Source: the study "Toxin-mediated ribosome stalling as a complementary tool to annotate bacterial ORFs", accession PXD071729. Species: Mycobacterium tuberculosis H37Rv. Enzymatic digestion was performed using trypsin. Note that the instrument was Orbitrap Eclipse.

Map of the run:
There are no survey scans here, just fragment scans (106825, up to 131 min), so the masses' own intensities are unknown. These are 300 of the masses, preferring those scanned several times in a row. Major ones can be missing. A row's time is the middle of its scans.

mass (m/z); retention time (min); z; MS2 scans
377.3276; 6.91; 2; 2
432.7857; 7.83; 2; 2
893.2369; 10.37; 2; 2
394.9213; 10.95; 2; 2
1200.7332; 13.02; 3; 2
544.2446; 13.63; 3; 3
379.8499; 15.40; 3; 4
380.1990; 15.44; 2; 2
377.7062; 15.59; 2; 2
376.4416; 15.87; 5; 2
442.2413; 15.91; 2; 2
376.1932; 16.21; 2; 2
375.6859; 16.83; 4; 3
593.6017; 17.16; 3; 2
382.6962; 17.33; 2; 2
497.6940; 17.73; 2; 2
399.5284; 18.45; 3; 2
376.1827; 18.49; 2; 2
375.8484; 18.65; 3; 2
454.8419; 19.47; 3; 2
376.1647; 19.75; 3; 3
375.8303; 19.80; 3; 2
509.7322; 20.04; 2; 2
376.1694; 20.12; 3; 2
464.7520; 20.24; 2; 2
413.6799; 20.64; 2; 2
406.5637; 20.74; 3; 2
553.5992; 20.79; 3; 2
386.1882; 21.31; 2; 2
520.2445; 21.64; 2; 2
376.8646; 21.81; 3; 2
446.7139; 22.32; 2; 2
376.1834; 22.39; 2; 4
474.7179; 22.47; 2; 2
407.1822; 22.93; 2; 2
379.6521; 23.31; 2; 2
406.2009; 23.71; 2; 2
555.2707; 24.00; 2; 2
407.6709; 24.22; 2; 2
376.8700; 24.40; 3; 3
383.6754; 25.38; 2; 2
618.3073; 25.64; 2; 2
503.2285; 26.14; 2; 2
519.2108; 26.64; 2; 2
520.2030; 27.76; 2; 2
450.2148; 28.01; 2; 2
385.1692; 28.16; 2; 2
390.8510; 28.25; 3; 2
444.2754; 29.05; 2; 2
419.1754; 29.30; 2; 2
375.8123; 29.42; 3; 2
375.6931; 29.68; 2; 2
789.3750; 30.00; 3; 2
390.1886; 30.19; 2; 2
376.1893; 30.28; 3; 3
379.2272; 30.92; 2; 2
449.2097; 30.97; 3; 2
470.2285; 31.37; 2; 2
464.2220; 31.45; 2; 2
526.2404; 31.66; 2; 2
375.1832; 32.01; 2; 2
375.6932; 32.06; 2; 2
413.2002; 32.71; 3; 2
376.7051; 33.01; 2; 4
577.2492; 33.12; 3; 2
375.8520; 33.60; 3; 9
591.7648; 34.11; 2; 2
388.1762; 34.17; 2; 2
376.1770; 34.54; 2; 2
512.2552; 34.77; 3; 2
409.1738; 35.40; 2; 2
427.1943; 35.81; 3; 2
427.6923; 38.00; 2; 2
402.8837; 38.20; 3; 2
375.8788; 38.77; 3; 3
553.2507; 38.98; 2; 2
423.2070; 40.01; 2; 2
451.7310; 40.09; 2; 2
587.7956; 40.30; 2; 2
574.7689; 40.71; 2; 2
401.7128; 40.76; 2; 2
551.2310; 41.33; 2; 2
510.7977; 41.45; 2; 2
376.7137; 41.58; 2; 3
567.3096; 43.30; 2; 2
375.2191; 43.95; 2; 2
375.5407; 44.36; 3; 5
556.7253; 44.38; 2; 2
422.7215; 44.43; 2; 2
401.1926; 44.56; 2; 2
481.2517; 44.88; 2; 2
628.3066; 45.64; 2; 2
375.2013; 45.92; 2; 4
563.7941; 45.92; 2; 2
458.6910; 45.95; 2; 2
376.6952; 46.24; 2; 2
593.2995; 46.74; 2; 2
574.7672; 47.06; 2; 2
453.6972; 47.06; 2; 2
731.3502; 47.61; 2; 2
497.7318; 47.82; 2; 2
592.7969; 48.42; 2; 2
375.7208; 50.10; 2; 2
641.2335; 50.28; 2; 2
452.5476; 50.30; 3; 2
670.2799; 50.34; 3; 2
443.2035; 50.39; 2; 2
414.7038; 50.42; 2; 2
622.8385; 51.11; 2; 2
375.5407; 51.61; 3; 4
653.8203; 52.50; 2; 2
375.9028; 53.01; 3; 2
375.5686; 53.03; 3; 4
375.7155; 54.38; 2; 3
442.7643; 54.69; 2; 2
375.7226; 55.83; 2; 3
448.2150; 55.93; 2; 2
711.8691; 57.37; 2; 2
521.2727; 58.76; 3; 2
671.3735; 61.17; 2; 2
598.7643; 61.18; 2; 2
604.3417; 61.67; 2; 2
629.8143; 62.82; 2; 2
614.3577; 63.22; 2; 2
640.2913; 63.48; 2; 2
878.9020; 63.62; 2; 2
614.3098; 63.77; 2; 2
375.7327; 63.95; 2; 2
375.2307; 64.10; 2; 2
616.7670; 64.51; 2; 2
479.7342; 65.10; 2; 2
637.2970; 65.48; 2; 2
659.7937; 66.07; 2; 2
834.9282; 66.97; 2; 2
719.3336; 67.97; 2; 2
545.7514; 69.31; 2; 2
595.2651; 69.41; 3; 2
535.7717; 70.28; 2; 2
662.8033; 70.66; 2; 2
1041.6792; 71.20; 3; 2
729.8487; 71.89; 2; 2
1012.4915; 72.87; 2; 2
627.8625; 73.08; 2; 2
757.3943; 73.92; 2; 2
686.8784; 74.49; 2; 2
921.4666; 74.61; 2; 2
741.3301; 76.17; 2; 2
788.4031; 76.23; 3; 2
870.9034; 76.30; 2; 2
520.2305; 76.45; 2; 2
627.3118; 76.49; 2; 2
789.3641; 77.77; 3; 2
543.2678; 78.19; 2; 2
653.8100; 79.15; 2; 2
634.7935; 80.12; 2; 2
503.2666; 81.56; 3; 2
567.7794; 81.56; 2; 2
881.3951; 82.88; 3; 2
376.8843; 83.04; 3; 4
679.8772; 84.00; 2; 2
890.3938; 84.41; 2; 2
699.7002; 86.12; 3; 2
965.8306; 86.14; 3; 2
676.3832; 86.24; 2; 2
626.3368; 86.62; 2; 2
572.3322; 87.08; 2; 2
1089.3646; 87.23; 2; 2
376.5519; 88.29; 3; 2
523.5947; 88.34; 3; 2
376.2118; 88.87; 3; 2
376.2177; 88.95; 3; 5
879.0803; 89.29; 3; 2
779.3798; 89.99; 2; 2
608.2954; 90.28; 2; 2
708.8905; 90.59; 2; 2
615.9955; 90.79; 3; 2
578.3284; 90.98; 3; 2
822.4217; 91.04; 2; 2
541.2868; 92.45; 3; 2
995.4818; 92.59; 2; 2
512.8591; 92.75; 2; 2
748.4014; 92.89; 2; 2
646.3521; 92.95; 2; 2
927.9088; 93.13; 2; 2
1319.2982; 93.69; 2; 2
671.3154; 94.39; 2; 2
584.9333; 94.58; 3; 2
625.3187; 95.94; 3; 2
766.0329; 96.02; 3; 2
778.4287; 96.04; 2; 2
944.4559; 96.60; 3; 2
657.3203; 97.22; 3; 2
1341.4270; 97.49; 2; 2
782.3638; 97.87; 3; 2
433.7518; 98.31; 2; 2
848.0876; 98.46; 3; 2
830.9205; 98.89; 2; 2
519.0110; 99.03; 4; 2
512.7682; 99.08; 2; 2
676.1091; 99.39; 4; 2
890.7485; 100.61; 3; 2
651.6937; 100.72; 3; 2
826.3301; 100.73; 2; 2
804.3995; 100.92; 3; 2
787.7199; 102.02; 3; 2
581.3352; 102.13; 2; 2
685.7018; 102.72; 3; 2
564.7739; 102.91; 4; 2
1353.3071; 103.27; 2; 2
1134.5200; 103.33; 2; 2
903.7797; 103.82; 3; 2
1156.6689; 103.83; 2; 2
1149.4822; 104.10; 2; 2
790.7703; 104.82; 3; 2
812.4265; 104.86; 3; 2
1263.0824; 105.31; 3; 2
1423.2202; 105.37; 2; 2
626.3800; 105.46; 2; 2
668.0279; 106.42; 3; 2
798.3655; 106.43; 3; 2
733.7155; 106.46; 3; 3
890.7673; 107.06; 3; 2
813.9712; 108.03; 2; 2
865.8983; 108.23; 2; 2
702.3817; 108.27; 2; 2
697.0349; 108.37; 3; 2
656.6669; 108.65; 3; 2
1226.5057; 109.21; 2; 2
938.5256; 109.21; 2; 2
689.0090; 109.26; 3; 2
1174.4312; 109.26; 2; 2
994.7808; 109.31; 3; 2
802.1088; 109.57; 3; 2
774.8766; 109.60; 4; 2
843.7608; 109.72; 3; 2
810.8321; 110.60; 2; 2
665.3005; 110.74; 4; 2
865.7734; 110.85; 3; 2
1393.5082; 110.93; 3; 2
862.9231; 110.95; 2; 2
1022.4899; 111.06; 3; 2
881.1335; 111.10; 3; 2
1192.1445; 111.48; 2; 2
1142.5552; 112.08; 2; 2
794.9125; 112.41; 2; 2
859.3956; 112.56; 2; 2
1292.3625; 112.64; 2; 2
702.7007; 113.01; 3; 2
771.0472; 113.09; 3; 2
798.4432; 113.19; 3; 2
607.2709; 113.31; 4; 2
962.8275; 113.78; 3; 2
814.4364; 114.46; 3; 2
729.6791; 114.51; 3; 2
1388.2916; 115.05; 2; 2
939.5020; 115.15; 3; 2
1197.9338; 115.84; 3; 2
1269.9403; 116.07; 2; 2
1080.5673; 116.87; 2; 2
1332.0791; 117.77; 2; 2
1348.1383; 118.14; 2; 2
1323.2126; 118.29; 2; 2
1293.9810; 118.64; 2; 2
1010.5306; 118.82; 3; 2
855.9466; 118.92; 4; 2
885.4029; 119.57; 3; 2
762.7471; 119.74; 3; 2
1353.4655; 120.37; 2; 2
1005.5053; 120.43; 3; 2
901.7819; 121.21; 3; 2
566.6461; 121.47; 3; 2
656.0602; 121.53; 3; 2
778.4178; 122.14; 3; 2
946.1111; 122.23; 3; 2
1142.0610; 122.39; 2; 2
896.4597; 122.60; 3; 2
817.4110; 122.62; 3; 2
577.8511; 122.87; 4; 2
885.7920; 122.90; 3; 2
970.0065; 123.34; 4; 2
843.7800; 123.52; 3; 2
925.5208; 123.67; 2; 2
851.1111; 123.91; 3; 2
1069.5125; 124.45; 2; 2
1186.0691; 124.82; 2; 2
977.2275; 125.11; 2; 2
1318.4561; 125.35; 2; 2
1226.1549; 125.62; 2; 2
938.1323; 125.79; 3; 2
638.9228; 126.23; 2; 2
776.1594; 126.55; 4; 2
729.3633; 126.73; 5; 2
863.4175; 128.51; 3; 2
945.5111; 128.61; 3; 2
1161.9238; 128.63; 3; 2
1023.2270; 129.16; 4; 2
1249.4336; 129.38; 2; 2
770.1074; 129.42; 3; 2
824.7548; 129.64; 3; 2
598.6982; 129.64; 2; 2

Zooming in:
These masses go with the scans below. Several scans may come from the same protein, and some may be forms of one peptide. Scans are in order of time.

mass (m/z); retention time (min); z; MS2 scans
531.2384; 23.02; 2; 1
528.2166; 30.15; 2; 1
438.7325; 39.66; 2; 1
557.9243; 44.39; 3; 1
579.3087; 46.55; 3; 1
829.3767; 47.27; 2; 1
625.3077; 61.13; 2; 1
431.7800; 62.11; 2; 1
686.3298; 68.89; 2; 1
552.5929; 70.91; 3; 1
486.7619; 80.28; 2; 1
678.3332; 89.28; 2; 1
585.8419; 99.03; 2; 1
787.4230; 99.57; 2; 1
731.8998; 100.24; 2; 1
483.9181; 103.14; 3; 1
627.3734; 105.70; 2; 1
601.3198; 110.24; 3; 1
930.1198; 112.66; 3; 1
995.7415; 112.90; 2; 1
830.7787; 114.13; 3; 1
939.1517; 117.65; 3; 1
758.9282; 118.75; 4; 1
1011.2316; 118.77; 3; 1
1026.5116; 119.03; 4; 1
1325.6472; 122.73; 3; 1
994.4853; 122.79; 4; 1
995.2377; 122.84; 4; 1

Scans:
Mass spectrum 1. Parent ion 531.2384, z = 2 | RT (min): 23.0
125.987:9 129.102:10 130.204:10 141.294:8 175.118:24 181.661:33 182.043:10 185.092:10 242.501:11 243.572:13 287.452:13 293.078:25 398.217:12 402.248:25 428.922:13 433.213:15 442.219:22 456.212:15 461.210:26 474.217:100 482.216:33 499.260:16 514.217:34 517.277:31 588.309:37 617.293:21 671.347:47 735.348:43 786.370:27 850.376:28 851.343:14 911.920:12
Proposed peptide: NPDM[+15.9949]ADQVR [confident]
Source protein: Methyltransferase domain-containing protein (Rv2675c, I6Y1G8)
What each peak is: 175.118 [y1] | 402.248 [y3] | 442.219 [y8-64^2] | 474.217 [y8^2] | 499.260 [y4-18] | 517.277 [y4] | 588.309 [y5] | 671.347 [y6-64] | 735.348 [y6] | 850.376 [y7]

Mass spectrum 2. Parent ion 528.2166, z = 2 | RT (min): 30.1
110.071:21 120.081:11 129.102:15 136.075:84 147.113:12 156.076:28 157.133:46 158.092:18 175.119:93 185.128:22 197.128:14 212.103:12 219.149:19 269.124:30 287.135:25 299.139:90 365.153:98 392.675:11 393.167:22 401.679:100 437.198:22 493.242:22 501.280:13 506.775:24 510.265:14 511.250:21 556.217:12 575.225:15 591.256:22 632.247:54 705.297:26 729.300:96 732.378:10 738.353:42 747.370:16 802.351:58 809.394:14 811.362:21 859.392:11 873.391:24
Proposed peptide: YYPGGC[+57.0215]TTH [confident]
Source protein: Fructose-1,6-bisphosphatase class 2 (glpX, P9WN21)
What each peak is: 110.071 [H immonium] | 136.075 [Y immonium] | 156.076 [y1] | 212.103 [int PGG] | 299.139 [a2] | 365.153 [y7^2] | 575.225 [y5] | 632.247 [y6] | 729.300 [y7]

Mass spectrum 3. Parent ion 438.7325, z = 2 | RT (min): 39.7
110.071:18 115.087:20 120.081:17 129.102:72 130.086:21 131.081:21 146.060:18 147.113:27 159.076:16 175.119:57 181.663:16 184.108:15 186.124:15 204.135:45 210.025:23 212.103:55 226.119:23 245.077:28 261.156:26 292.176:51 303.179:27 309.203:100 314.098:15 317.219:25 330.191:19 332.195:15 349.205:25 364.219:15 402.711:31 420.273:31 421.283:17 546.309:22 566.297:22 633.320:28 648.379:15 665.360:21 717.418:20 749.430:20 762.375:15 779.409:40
Proposed peptide: unidentified

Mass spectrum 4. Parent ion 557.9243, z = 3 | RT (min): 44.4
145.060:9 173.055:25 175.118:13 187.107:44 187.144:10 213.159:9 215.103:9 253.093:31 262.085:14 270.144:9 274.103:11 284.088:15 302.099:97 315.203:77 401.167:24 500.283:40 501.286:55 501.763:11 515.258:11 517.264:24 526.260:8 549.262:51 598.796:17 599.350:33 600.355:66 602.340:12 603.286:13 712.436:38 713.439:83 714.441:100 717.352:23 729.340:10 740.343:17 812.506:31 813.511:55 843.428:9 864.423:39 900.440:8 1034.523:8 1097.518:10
Proposed peptide: DVTC[+57.0215]VPLM[+15.9949]HGGGQER [fairly confident]
Source protein: IscS-like cysteine desulfurase (iscS, P9WQ71)
What each peak is: 175.118 [y1] | 187.107 [a2] | 215.103 [b2] | 517.264 [y10-64^2] | 549.262 [y10^2] | 598.796 [y11^2] | 603.286 [y6] | 729.340 [y13^2] | 740.343 [y7] | 1097.518 [y10]

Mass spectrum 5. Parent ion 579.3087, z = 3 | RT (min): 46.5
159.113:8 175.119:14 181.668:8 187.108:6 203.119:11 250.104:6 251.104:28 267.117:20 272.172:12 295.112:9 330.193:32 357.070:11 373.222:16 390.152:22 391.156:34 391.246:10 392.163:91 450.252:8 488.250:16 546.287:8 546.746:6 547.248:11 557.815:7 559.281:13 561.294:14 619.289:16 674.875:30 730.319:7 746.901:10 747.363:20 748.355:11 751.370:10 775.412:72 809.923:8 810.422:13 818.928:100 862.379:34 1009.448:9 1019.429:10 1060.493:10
Proposed peptide: VSGGSPHAIREEELVR [fairly confident]
Source protein: N-acetylmuramoyl-L-alanine amidase CwlM (cwlM, L7N653)
What each peak is: 159.113 [a2] | 175.119 [y1] | 187.108 [b2] | 546.287 [b11^2] | 557.815 [y9^2] | 674.875 [y11^2] | 746.901 [y13^2] | 775.412 [y14^2] | 809.923 [y15-18^2] | 810.422 [y15-17^2] | 818.928 [y15^2]
Probable second peptide in the scan: M[+15.9949]FDQMDTPR, charge 2, m/z 578.74; its peaks: 272.172 [y2] | 295.112 [b2] | 373.222 [y3] | 488.250 [y4] | 619.289 [y5] | 862.379 [y7] | 1009.448 [y8]

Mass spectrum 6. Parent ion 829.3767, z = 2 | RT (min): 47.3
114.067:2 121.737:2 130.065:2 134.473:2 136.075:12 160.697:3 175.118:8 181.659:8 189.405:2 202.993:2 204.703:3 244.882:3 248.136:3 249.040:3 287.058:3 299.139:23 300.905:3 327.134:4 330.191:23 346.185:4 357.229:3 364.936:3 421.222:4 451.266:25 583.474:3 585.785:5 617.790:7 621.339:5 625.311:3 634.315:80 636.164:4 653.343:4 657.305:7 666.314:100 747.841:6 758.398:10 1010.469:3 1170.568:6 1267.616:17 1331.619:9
Compared with scan 2, the neutral mass is about 602.32 Da heavier. Shifted by that mass, divided by the ion's charge: scan 2's y1 to 758.398 (y6 here), y7 to 1331.619 (y12 here), y7^2 to 666.314 (y12^2 here).
Proposed peptide: YYPGGC[+57.0215]TTHSIVM[+15.9949]R [confident]
Source protein: Fructose-1,6-bisphosphatase class 2 (glpX, P9WN21)
What each peak is: 136.075 [Y immonium] | 175.118 [y1] | 299.139 [a2] | 327.134 [b2] | 421.222 [y3] | 585.785 [y11-64^2] | 617.790 [y11^2] | 621.339 [y5] | 634.315 [y12-64^2] | 657.305 [y12-18^2] | 666.314 [y12^2] | 747.841 [y13^2] | 758.398 [y6] | 1170.568 [y11-64] | 1267.616 [y12-64] | 1331.619 [y12]

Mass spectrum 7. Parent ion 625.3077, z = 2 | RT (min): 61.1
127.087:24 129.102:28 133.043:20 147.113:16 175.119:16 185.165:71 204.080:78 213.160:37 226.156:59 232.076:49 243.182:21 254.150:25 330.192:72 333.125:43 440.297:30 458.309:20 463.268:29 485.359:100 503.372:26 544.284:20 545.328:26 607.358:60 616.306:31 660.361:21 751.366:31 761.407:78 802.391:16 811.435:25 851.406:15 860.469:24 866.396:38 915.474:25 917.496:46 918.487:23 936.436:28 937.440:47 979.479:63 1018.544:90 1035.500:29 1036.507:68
Proposed peptide: C[+57.0215]ATGVTDGDLLK [confident]
Source protein: Fructose-1,6-bisphosphatase class 2 (glpX, P9WN21)
What each peak is: 129.102 [y1-18] | 133.043 [a1] | 147.113 [y1] | 204.080 [a2] | 232.076 [b2] | 333.125 [b3] | 545.328 [y5] | 616.306 [precursor-18^2] | 660.361 [y6] | 761.407 [y7] | 860.469 [y8] | 917.496 [y9] | 1018.544 [y10]

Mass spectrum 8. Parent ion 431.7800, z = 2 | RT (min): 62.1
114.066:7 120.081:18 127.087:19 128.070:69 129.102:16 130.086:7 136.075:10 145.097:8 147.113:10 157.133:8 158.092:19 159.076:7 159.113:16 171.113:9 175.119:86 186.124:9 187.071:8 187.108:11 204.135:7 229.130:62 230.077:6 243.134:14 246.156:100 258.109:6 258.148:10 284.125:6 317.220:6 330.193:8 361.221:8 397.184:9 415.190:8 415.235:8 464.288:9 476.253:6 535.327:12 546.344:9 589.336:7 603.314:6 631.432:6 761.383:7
Proposed peptide: unassigned

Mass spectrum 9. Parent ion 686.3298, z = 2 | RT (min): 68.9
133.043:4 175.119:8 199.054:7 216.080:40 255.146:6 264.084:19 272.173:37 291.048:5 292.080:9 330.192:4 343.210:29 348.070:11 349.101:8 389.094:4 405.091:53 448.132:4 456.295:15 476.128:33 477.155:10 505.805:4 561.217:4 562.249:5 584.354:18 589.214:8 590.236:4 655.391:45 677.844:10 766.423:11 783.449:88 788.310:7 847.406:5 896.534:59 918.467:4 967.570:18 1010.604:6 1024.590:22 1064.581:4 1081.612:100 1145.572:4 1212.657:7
Proposed peptide: C[+39.9949]M[+15.9949]GGAIQAQLAPR [fairly confident]
Source protein: Fructose-1,6-bisphosphatase class 2 (glpX, P9WN21)
What each peak is: 175.119 [y1] | 255.146 [y2-17] | 272.173 [y2] | 291.048 [b2] | 343.210 [y3] | 348.070 [b3] | 405.091 [b4] | 448.132 [a5] | 456.295 [y4] | 476.128 [b5] | 561.217 [a6] | 584.354 [y5] | 589.214 [b6] | 655.391 [y6] | 766.423 [y7-17] | 783.449 [y7] | 788.310 [b8] | 896.534 [y8] | 967.570 [y9] | 1024.590 [y10] | 1064.581 [y11-17] | 1081.612 [y11]

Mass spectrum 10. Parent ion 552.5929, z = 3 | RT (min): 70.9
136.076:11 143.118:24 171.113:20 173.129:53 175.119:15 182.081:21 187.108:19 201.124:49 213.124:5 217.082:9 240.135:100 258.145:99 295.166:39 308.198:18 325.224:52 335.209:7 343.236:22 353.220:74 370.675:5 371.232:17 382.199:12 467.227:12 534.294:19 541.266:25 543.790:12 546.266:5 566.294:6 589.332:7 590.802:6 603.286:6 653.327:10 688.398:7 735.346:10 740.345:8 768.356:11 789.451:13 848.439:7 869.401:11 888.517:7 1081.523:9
Against scan 4, this peptide measures about 15.99 Da lighter. Recurring here: scan 4's y1, y6 and y7. Shifted by that mass, divided by the ion's charge: scan 4's y10 to 1081.523, y10^2 to 541.266, y11^2 to 590.802.
Proposed peptide: DVTC[+57.0215]VPLMHGGGQER [fairly confident]
Source protein: IscS-like cysteine desulfurase (iscS, P9WQ71)
What each peak is: 175.119 [y1] | 187.108 [a2] | 370.675 [y7^2] | 541.266 [y10^2] | 546.266 [y5] | 590.802 [y11^2] | 603.286 [y6] | 740.345 [y7] | 1081.523 [y10]

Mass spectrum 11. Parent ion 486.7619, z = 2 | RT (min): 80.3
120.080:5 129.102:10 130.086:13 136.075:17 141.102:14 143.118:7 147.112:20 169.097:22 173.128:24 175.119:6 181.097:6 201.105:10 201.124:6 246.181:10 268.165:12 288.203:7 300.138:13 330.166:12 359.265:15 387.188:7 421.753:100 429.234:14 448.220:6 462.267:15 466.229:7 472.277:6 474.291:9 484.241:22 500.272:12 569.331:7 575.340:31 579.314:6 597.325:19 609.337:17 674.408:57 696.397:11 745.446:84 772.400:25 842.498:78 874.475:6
Proposed peptide: SLYFLSSR [confident]
Source protein: N-acetylmuramoyl-L-alanine amidase CwlM (cwlM, L7N653)
What each peak is: 120.080 [F immonium] | 136.075 [Y immonium] | 173.128 [a2] | 175.119 [y1] | 201.124 [b2] | 462.267 [y4] | 609.337 [y5] | 772.400 [y6]
Probable second peptide in the scan: MPAVTDLVK, charge 2, m/z 487.27; its peaks: 147.112 [y1] | 246.181 [y2] | 300.138 [b3] | 359.265 [y3] | 474.291 [y4] | 575.340 [y5] | 674.408 [y6] | 745.446 [y7] | 842.498 [y8]

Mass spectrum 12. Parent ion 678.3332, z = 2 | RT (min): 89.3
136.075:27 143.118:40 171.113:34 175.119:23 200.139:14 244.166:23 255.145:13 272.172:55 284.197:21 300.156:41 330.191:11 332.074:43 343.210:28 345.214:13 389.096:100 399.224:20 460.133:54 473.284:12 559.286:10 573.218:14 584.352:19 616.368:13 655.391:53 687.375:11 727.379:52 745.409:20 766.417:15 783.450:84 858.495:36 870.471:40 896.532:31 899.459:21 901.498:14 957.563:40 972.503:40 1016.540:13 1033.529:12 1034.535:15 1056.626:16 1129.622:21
Relative to scan 9, the neutral mass is about 15.99 Da lighter. The peaks in common include scan 9's y1, y2, y3, y5, y6, y7 and y8. Moved by the same mass: that scan's b3 to 332.074, b4 to 389.096, b5 to 460.133, b6 to 573.218.
Proposed peptide: C[+39.9949]MGGAIQAQLAPR [leaning]
Source protein: Fructose-1,6-bisphosphatase class 2 (glpX, P9WN21), if the peptide is right
What each peak is: 175.119 [y1] | 255.145 [y2-17] | 272.172 [y2] | 332.074 [b3] | 343.210 [y3] | 389.096 [b4] | 460.133 [b5] | 573.218 [b6] | 584.352 [y5] | 655.391 [y6] | 766.417 [y7-17] | 783.450 [y7] | 896.532 [y8]

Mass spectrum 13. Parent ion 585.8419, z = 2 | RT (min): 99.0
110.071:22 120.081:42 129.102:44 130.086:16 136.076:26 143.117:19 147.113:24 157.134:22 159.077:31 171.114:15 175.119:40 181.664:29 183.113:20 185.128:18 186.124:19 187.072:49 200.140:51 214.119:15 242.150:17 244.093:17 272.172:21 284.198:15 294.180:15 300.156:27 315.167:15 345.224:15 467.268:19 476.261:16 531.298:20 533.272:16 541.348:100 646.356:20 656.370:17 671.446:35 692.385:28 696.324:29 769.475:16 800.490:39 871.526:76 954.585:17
Proposed peptide: DAIAEGILAAVK [fairly confident]
Source protein: N-acetylmuramoyl-L-alanine amidase CwlM (cwlM, L7N653)
What each peak is: 129.102 [y1-18] | 130.086 [y1-17] | 147.113 [y1] | 159.077 [a2] | 187.072 [b2] | 242.150 [int AAV] | 284.198 [int GIL] | 300.156 [b3] | 671.446 [y7] | 800.490 [y8] | 871.526 [y9]

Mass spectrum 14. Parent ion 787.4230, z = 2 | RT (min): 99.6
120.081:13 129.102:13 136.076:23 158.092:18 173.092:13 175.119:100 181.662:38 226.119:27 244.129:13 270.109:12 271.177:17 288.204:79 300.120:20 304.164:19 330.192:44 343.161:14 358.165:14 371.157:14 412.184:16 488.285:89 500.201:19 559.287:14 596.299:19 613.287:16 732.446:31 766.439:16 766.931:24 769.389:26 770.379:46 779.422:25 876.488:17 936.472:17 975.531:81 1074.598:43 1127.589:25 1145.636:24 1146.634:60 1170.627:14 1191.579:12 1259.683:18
Proposed peptide: AATANAVGADLMISLR [confident]
Source protein: N-acetylmuramoyl-L-alanine amidase CwlM (cwlM, L7N653)
What each peak is: 158.092 [y1-17] | 173.092 [int AT] | 175.119 [y1] | 226.119 [b3-18] | 244.129 [b3] | 271.177 [y2-17] | 288.204 [y2] | 343.161 [int VGAD] | 412.184 [b5-17] | 732.446 [y6] | 975.531 [y9] | 1074.598 [y10] | 1145.636 [y11] | 1259.683 [y12]

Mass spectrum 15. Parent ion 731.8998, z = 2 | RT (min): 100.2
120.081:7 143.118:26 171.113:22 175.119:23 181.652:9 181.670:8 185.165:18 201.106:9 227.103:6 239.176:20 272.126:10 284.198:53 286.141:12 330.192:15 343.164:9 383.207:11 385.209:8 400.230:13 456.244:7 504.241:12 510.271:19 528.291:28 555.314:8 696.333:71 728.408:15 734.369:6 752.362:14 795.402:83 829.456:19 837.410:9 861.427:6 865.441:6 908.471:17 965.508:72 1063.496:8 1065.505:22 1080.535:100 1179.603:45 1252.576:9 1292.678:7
Proposed peptide: GLLVDGIVGEATYR [confident]
Source protein: N-acetylmuramoyl-L-alanine amidase CwlM (cwlM, L7N653)
What each peak is: 143.118 [a2] | 171.113 [b2] | 175.119 [y1] | 272.126 [int VDG] | 284.198 [b3] | 286.141 [int DGI] | 385.209 [int LVDG] | 510.271 [y4] | 555.314 [b6] | 696.333 [y6] | 795.402 [y7] | 965.508 [y9] | 1080.535 [y10] | 1179.603 [y11] | 1292.678 [y12]
Probable second peptide in the scan: HSVLAEDLSQDGLTSLGAPGAR, charge 3, m/z 732.04; its peaks: 400.230 [y4] | 528.291 [y6] | 728.408 [y8] | 752.362 [b7] | 829.456 [y9] | 865.441 [b8] | 1252.576 [b12]

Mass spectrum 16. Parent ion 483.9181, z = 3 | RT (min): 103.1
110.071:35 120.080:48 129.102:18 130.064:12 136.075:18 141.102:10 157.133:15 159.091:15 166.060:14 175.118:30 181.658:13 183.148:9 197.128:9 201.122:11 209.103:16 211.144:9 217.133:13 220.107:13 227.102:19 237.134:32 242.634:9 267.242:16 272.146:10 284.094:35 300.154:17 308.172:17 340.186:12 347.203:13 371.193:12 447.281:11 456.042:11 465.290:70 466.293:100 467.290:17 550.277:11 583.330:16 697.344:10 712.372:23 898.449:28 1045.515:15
Proposed peptide: VHAPFWEVHATR [confident]
Source protein: Methyltransferase domain-containing protein (Rv2675c, I6Y1G8)
What each peak is: 110.071 [H immonium] | 120.080 [F immonium] | 159.091 [W immonium] | 175.118 [y1] | 237.134 [b2] | 242.634 [y4^2] | 308.172 [b3] | 347.203 [y3] | 583.330 [y5] | 712.372 [y6] | 898.449 [y7] | 1045.515 [y8]

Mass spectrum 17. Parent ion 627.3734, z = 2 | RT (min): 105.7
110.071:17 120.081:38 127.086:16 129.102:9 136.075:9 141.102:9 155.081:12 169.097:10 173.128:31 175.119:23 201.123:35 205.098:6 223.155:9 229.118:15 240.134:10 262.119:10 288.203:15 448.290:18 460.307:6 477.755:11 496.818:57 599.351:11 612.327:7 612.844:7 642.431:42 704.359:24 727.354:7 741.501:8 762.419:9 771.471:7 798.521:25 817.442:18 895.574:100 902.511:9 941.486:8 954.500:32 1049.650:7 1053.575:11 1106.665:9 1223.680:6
Proposed peptide: FGGPPGVGALLLR [confident]
Source protein: IscS-like cysteine desulfurase (iscS, P9WQ71)
What each peak is: 120.081 [F immonium] | 127.086 [int GP-28] | 155.081 [int GP] | 175.119 [y1] | 205.098 [b2] | 262.119 [b3] | 288.203 [y2] | 448.290 [y9^2] | 496.818 [y10^2] | 642.431 [y6] | 741.501 [y7] | 798.521 [y8] | 895.574 [y9] | 1049.650 [y11] | 1106.665 [y12]
Probable second peptide in the scan: VEEGIEGLVHISELAER, charge 3, m/z 627.33; its peaks: 229.118 [b2] | 704.359 [y6] | 817.442 [y7] | 954.500 [y8] | 1053.575 [y9] | 1223.680 [y11]

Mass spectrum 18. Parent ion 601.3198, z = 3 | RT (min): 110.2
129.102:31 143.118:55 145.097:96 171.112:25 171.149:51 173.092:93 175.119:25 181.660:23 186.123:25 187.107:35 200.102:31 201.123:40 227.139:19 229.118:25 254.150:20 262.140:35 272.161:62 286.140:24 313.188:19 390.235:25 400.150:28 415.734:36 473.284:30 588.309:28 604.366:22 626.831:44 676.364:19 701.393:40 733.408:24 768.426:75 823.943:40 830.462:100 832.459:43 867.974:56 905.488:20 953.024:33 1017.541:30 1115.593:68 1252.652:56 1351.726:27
Proposed peptide: NVALELFDAQLDQAVR [fairly confident]
Source protein: N-acetylmuramoyl-L-alanine amidase CwlM (cwlM, L7N653)
What each peak is: 175.119 [y1] | 186.123 [a2] | 286.140 [y5-17^2] | 473.284 [y4] | 588.309 [y5] | 701.393 [y6]
Probable second peptide in the scan: TAVVEGLAQAIVHGEVPETLKDK, charge 4, m/z 601.83; its peaks: 173.092 [b2] | 262.140 [y2] | 272.161 [b3] | 390.235 [y3] | 604.366 [y5] | 733.408 [y6] | 830.462 [y7] | 1115.593 [y10] | 1252.652 [y11] | 1351.726 [y12]

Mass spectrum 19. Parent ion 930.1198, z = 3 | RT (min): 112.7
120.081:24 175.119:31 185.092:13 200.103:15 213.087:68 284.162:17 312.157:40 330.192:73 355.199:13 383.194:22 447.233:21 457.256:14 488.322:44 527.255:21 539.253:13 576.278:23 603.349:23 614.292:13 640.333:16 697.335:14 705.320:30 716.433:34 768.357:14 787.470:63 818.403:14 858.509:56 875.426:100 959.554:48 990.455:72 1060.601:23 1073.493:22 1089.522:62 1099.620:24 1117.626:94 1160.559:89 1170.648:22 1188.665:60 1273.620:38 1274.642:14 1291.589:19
Proposed peptide: SGTPDVASAVGMATAAQIAVDGLEENSAR [fairly confident]
Source protein: IscS-like cysteine desulfurase (iscS, P9WQ71)
What each peak is: 175.119 [y1] | 312.157 [int PDV] | 383.194 [int PDVA] | 447.233 [y4] | 539.253 [b6-18] | 576.278 [y5] | 705.320 [y6] | 768.357 [b9-18] | 818.403 [y7] | 875.426 [y8] | 990.455 [y9] | 1073.493 [b12] | 1089.522 [y10] | 1160.559 [y11]

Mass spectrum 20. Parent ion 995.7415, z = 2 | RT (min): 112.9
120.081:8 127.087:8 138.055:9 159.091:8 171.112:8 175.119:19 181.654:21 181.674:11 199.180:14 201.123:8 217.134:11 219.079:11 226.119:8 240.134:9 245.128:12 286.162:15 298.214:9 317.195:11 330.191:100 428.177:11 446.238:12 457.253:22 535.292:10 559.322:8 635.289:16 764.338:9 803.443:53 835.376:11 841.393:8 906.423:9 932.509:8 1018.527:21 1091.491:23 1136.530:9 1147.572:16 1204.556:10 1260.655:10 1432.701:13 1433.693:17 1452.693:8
Proposed peptide: none found
A peptide near this m/z would explain some peaks: ILAM[+15.9949]AQPDADGNRPDVVITEIGGTVGDIESQPFLEAAR, charge 4, m/z 996.25; its peaks: 175.119 [y1] | 298.214 [b3] | 317.195 [y3] | 446.238 [y4] | 559.322 [y5] | 803.443 [y7] | 1018.527 [y9] | 1147.572 [y10] | 1260.655 [y11] | 1432.701 [y13]

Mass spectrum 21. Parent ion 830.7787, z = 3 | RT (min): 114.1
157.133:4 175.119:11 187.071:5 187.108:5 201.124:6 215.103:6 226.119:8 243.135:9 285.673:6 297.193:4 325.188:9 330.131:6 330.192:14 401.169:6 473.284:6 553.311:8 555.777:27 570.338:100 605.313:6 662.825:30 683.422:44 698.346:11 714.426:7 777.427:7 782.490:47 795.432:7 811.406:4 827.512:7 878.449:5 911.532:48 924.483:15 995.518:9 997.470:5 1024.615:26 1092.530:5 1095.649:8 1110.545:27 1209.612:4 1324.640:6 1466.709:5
Proposed peptide: LSLGHTSVEADVDAALEVLPGAVAR [confident]
Source protein: IscS-like cysteine desulfurase (iscS, P9WQ71)
What each peak is: 175.119 [y1] | 187.071 [int AD] | 187.108 [int SV] | 201.124 [b2] | 215.103 [int DV] | 226.119 [int PGA] | 243.135 [int LE] | 285.673 [y6^2] | 325.188 [int PGAV] | 330.131 [int DVD] | 401.169 [int ADVD] | 473.284 [y5] | 553.311 [y6-17] | 555.777 [b11^2] | 570.338 [y6] | 605.313 [b12^2] | 662.825 [b13^2] | 683.422 [y7] | 698.346 [b14^2] | 777.427 [b8-18] | 782.490 [y8] | 795.432 [b8] | 911.532 [y9] | 924.483 [b9] | 995.518 [b10] | 1024.615 [y10] | 1092.530 [b11-18] | 1095.649 [y11] | 1110.545 [b11] | 1209.612 [b12] | 1324.640 [b13] | 1466.709 [b15]

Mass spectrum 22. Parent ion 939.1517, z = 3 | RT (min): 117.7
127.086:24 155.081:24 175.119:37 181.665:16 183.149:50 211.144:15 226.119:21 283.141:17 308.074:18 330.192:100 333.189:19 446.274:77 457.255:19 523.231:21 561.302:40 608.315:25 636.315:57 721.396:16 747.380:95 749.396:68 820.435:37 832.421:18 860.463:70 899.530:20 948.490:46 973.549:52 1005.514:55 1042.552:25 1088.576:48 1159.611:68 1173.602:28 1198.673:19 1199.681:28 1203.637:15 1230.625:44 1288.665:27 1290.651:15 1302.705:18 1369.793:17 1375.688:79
Proposed peptide: GGVDHGLIAQGPAGPISEADLLWDLASR [confident]
Source protein: N-acetylmuramoyl-L-alanine amidase CwlM (cwlM, L7N653)
What each peak is: 127.086 [int GP-28] | 155.081 [int GP] | 175.119 [y1] | 183.149 [int PI-28] | 211.144 [int PI] | 226.119 [int GPA] | 283.141 [int QGP] | 333.189 [y3] | 446.274 [y4] | 523.231 [b6] | 561.302 [y5] | 608.315 [a7] | 636.315 [b7] | 721.396 [a8] | 747.380 [y6] | 749.396 [b8] | 820.435 [b9] | 860.463 [y7] | 948.490 [b10] | 973.549 [y8] | 1005.514 [b11] | 1088.576 [y9] | 1159.611 [y10] | 1173.602 [b13] | 1230.625 [b14] | 1288.665 [y11] | 1375.688 [y12]

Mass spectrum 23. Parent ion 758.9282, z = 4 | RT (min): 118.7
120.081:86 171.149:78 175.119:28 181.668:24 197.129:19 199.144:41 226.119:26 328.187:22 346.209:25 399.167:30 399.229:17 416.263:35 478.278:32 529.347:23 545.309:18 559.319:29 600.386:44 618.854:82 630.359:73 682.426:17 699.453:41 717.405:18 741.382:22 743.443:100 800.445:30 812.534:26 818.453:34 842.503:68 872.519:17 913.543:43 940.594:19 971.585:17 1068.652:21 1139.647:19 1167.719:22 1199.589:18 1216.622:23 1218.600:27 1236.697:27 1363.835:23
Proposed peptide: VAHGLPAATPWDIGGPQPVVQQLVALGAIR with an M+1 precursor [fairly confident]
Source protein: Methyltransferase domain-containing protein (Rv2675c, I6Y1G8)
What each peak is: 175.119 [y1] | 399.167 [int PWD] | 416.263 [y4] | 478.278 [b5] | 529.347 [y5] | 600.386 [y6] | 682.426 [y13^2] | 699.453 [y7] | 717.405 [b8] | 800.445 [b9-18] | 812.534 [y8] | 818.453 [b9] | 940.594 [y9] | 1068.652 [y10] | 1167.719 [y11] | 1216.622 [b12] | 1363.835 [y13]

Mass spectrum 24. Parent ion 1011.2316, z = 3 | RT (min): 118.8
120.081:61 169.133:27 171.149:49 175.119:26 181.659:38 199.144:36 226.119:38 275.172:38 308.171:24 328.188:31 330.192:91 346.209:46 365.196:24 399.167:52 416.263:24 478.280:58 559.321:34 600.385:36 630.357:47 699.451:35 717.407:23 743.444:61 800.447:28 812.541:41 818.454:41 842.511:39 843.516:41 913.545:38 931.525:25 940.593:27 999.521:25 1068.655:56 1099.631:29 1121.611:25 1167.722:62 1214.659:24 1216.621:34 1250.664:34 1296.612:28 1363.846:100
Proposed peptide: VAHGLPAATPWDIGGPQPVVQQLVALGAIR [confident]
Source protein: Methyltransferase domain-containing protein (Rv2675c, I6Y1G8)
What each peak is: 175.119 [y1] | 226.119 [int PQ] | 308.171 [b3] | 365.196 [b4] | 399.167 [int PWD] | 416.263 [y4] | 478.280 [b5] | 600.385 [y6] | 699.451 [y7] | 717.407 [b8] | 800.447 [b9-18] | 812.541 [y8] | 818.454 [b9] | 940.593 [y9] | 1068.655 [y10] | 1167.722 [y11] | 1216.621 [b12] | 1363.846 [y13]
Probable second peptide in the scan: VVEAFAPAHVVEFFATTDGQAVLANVAGAK, charge 3, m/z 1010.53; its peaks: 199.144 [b2] | 275.172 [y3] | 328.188 [b3] | 346.209 [y4] | 559.321 [y6] | 630.357 [y7] | 743.444 [y8] | 842.511 [y9] | 913.545 [y10]

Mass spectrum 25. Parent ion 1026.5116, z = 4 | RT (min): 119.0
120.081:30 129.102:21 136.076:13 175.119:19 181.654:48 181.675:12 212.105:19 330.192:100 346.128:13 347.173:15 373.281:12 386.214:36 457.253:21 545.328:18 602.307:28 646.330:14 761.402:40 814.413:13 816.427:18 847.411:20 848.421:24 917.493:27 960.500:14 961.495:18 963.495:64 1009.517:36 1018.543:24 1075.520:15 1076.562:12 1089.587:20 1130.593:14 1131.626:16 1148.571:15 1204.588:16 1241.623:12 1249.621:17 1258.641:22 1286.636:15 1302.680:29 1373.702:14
Against scan 7, the neutral mass is about 2853.42 Da heavier. Shared peaks include that scan's y5, y7, y9 and y10.
Proposed peptide: KALEAGYDLNQVLTTEDLVSGENVFFC[+57.0215]ATGVTDGDLLK [fairly confident]
Source protein: Fructose-1,6-bisphosphatase class 2 (glpX, P9WN21)
What each peak is: 120.081 [F immonium] | 129.102 [y1-18] | 136.076 [Y immonium] | 346.128 [int TED] | 373.281 [y3] | 545.328 [y5] | 602.307 [b11^2] | 761.402 [y7] | 848.421 [b8] | 917.493 [y9] | 961.495 [b9] | 1018.543 [y10] | 1089.587 [y11] | 1249.621 [y12] | 1302.680 [b12]

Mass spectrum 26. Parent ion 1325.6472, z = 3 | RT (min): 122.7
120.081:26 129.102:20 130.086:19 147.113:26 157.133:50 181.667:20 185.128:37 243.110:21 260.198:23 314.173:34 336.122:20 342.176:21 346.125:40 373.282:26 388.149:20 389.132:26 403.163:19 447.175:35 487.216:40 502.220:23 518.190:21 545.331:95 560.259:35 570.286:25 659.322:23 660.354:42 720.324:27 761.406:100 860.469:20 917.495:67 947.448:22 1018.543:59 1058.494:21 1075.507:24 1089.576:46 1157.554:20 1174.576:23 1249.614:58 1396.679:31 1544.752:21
Relative to scan 25, the neutral mass is about 128.10 Da lighter. The peaks in common include that scan's y3, y5, y7, y9, y10, y11 and y12. Shifted by that mass: scan 25's b8 to 720.324 (b7 here), b12 to 1174.576 (b11 here).
Proposed peptide: ALEAGYDLNQVLTTEDLVSGENVFFC[+57.0215]ATGVTDGDLLK [confident]
Source protein: Fructose-1,6-bisphosphatase class 2 (glpX, P9WN21)
What each peak is: 120.081 [F immonium] | 129.102 [y1-18] | 130.086 [y1-17] | 147.113 [y1] | 157.133 [a2] | 185.128 [b2] | 243.110 [int NQ] | 260.198 [y2] | 314.173 [b3] | 336.122 [int GYD] | 342.176 [int NQV] | 346.125 [int TED] | 373.282 [y3] | 388.149 [int SGEN] | 389.132 [int TDGD] | 447.175 [int TTED] | 545.331 [y5] | 660.354 [y6] | 720.324 [b7] | 761.406 [y7] | 860.469 [y8] | 917.495 [y9] | 947.448 [b9] | 1018.543 [y10] | 1075.507 [b10] | 1089.576 [y11] | 1157.554 [b11-17] | 1174.576 [b11] | 1249.614 [y12] | 1396.679 [y13]

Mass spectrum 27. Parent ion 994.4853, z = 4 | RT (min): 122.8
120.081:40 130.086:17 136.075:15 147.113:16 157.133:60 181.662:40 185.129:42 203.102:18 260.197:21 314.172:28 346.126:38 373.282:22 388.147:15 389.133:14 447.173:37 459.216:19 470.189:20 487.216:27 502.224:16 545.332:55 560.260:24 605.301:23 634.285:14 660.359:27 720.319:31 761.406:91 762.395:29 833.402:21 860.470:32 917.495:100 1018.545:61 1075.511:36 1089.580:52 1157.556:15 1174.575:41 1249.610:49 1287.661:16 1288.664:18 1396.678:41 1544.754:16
The same neutral mass as scan 26, at another charge and at about the same time. The peaks in common include scan 26's y6, y7, y8, y9, y10, y11, y12 and y13.
Proposed peptide: ALEAGYDLNQVLTTEDLVSGENVFFC[+57.0215]ATGVTDGDLLK [confident]
Source protein: Fructose-1,6-bisphosphatase class 2 (glpX, P9WN21)
What each peak is: 120.081 [F immonium] | 130.086 [y1-17] | 136.075 [Y immonium] | 147.113 [y1] | 157.133 [a2] | 185.129 [b2] | 203.102 [int TT] | 260.197 [y2] | 314.172 [b3] | 346.126 [int TED] | 373.282 [y3] | 388.147 [int SGEN] | 389.133 [int TDGD] | 447.173 [int TTED] | 545.332 [y5] | 605.301 [b6] | 660.359 [y6] | 720.319 [b7] | 761.406 [y7] | 833.402 [b8] | 860.470 [y8] | 917.495 [y9] | 1018.545 [y10] | 1075.511 [b10] | 1089.580 [y11] | 1157.556 [b11-17] | 1174.575 [b11] | 1249.610 [y12] | 1287.661 [b12] | 1288.664 [b12 isotope] | 1396.678 [y13]

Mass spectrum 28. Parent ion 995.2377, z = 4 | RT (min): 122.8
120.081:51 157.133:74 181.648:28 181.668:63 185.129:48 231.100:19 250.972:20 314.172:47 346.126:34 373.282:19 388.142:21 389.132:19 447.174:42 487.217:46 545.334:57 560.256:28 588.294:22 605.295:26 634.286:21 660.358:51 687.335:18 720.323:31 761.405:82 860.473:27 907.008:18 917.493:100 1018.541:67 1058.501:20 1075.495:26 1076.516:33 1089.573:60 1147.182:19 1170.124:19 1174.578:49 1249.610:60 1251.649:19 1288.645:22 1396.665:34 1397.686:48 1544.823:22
Proposed peptide: ALEAGYDLNQVLTTEDLVSGENVFFC[+57.0215]ATGVTDGDLLK with an M+3 precursor [leaning] or ALEAGYDLNQVLTTEDLVSGEN[+0.9840]VFFC[+57.0215]ATGVTDGDLLK with an M+2 precursor [doubtful]
Deamidation and a 13C precursor both add about 1 Da.
Source protein: Fructose-1,6-bisphosphatase class 2 (glpX, P9WN21)
What each peak is for the leading candidate: 120.081 [F immonium] | 157.133 [a2] | 185.129 [b2] | 231.100 [int TE] | 314.172 [b3] | 346.126 [int TED] | 373.282 [y3] | 389.132 [int TDGD] | 447.174 [int TTED] | 545.334 [y5] | 605.295 [b6] | 660.358 [y6] | 720.323 [b7] | 761.405 [y7] | 860.473 [y8] | 917.493 [y9] | 1018.541 [y10] | 1075.495 [b10] | 1089.573 [y11] | 1174.578 [b11] | 1249.610 [y12] | 1396.665 [y13]

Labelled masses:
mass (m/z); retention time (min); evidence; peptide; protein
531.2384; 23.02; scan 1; NPDM[+15.9949]ADQVR; Methyltransferase domain-containing protein (I6Y1G8)
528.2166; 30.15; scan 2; YYPGGC[+57.0215]TTH; glpX
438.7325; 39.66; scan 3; unlabelled; -
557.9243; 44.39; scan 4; DVTC[+57.0215]VPLM[+15.9949]HGGGQER; iscS
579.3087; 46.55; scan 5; VSGGSPHAIREEELVR; cwlM
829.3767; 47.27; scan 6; YYPGGC[+57.0215]TTHSIVM[+15.9949]R; glpX
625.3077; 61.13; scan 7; C[+57.0215]ATGVTDGDLLK; glpX
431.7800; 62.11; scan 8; unlabelled; -
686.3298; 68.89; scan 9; C[+39.9949]M[+15.9949]GGAIQAQLAPR; glpX
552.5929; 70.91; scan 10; DVTC[+57.0215]VPLMHGGGQER; iscS
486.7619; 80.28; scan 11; SLYFLSSR; cwlM
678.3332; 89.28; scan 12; C[+39.9949]MGGAIQAQLAPR (uncertain); glpX, if the peptide is right
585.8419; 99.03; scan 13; DAIAEGILAAVK; cwlM
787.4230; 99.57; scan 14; AATANAVGADLMISLR; cwlM
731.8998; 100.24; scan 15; GLLVDGIVGEATYR; cwlM
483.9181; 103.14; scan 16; VHAPFWEVHATR; Methyltransferase domain-containing protein (I6Y1G8)
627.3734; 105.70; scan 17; FGGPPGVGALLLR; iscS
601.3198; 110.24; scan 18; NVALELFDAQLDQAVR; cwlM
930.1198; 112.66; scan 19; SGTPDVASAVGMATAAQIAVDGLEENSAR; iscS
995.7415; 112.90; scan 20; unlabelled; -
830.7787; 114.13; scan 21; LSLGHTSVEADVDAALEVLPGAVAR; iscS
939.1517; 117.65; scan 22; GGVDHGLIAQGPAGPISEADLLWDLASR; cwlM
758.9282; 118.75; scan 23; VAHGLPAATPWDIGGPQPVVQQLVALGAIR with an M+1 precursor; Methyltransferase domain-containing protein (I6Y1G8)
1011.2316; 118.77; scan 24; VAHGLPAATPWDIGGPQPVVQQLVALGAIR; Methyltransferase domain-containing protein (I6Y1G8)
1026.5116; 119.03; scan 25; KALEAGYDLNQVLTTEDLVSGENVFFC[+57.0215]ATGVTDGDLLK; glpX
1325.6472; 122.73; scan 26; ALEAGYDLNQVLTTEDLVSGENVFFC[+57.0215]ATGVTDGDLLK; glpX
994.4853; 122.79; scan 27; ALEAGYDLNQVLTTEDLVSGENVFFC[+57.0215]ATGVTDGDLLK; glpX
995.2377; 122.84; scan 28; ALEAGYDLNQVLTTEDLVSGENVFFC[+57.0215]ATGVTDGDLLK with an M+3 precursor (uncertain); glpX

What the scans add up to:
- Scans 1, 16, 23 and 24: 3 peptides of Methyltransferase domain-containing protein (Rv2675c, I6Y1G8). These scans cover residues 22-51, 211-219 and 237-248 of its 250 residues.
- Scans 2, 6, 7, 9, 25, 26, 27 and 28: 6 peptides of Fructose-1,6-bisphosphatase class 2 (glpX, P9WN21). These scans cover residues 252-264, 271-308 and 312-325 of its 362 residues. Scan 12 may belong here too.
- Scans 4, 10, 17, 19 and 21: 4 peptides of IscS-like cysteine desulfurase (iscS, P9WQ71). These scans cover residues 206-218, 220-234, 238-266 and 356-380 of its 393 residues.
- Scans 5, 11, 13, 14, 15, 18 and 22: 7 peptides of N-acetylmuramoyl-L-alanine amidase CwlM (cwlM, L7N653). These scans cover residues 46-61, 68-81, 159-182, 200-227, 255-270 and 359-370 of its 406 residues.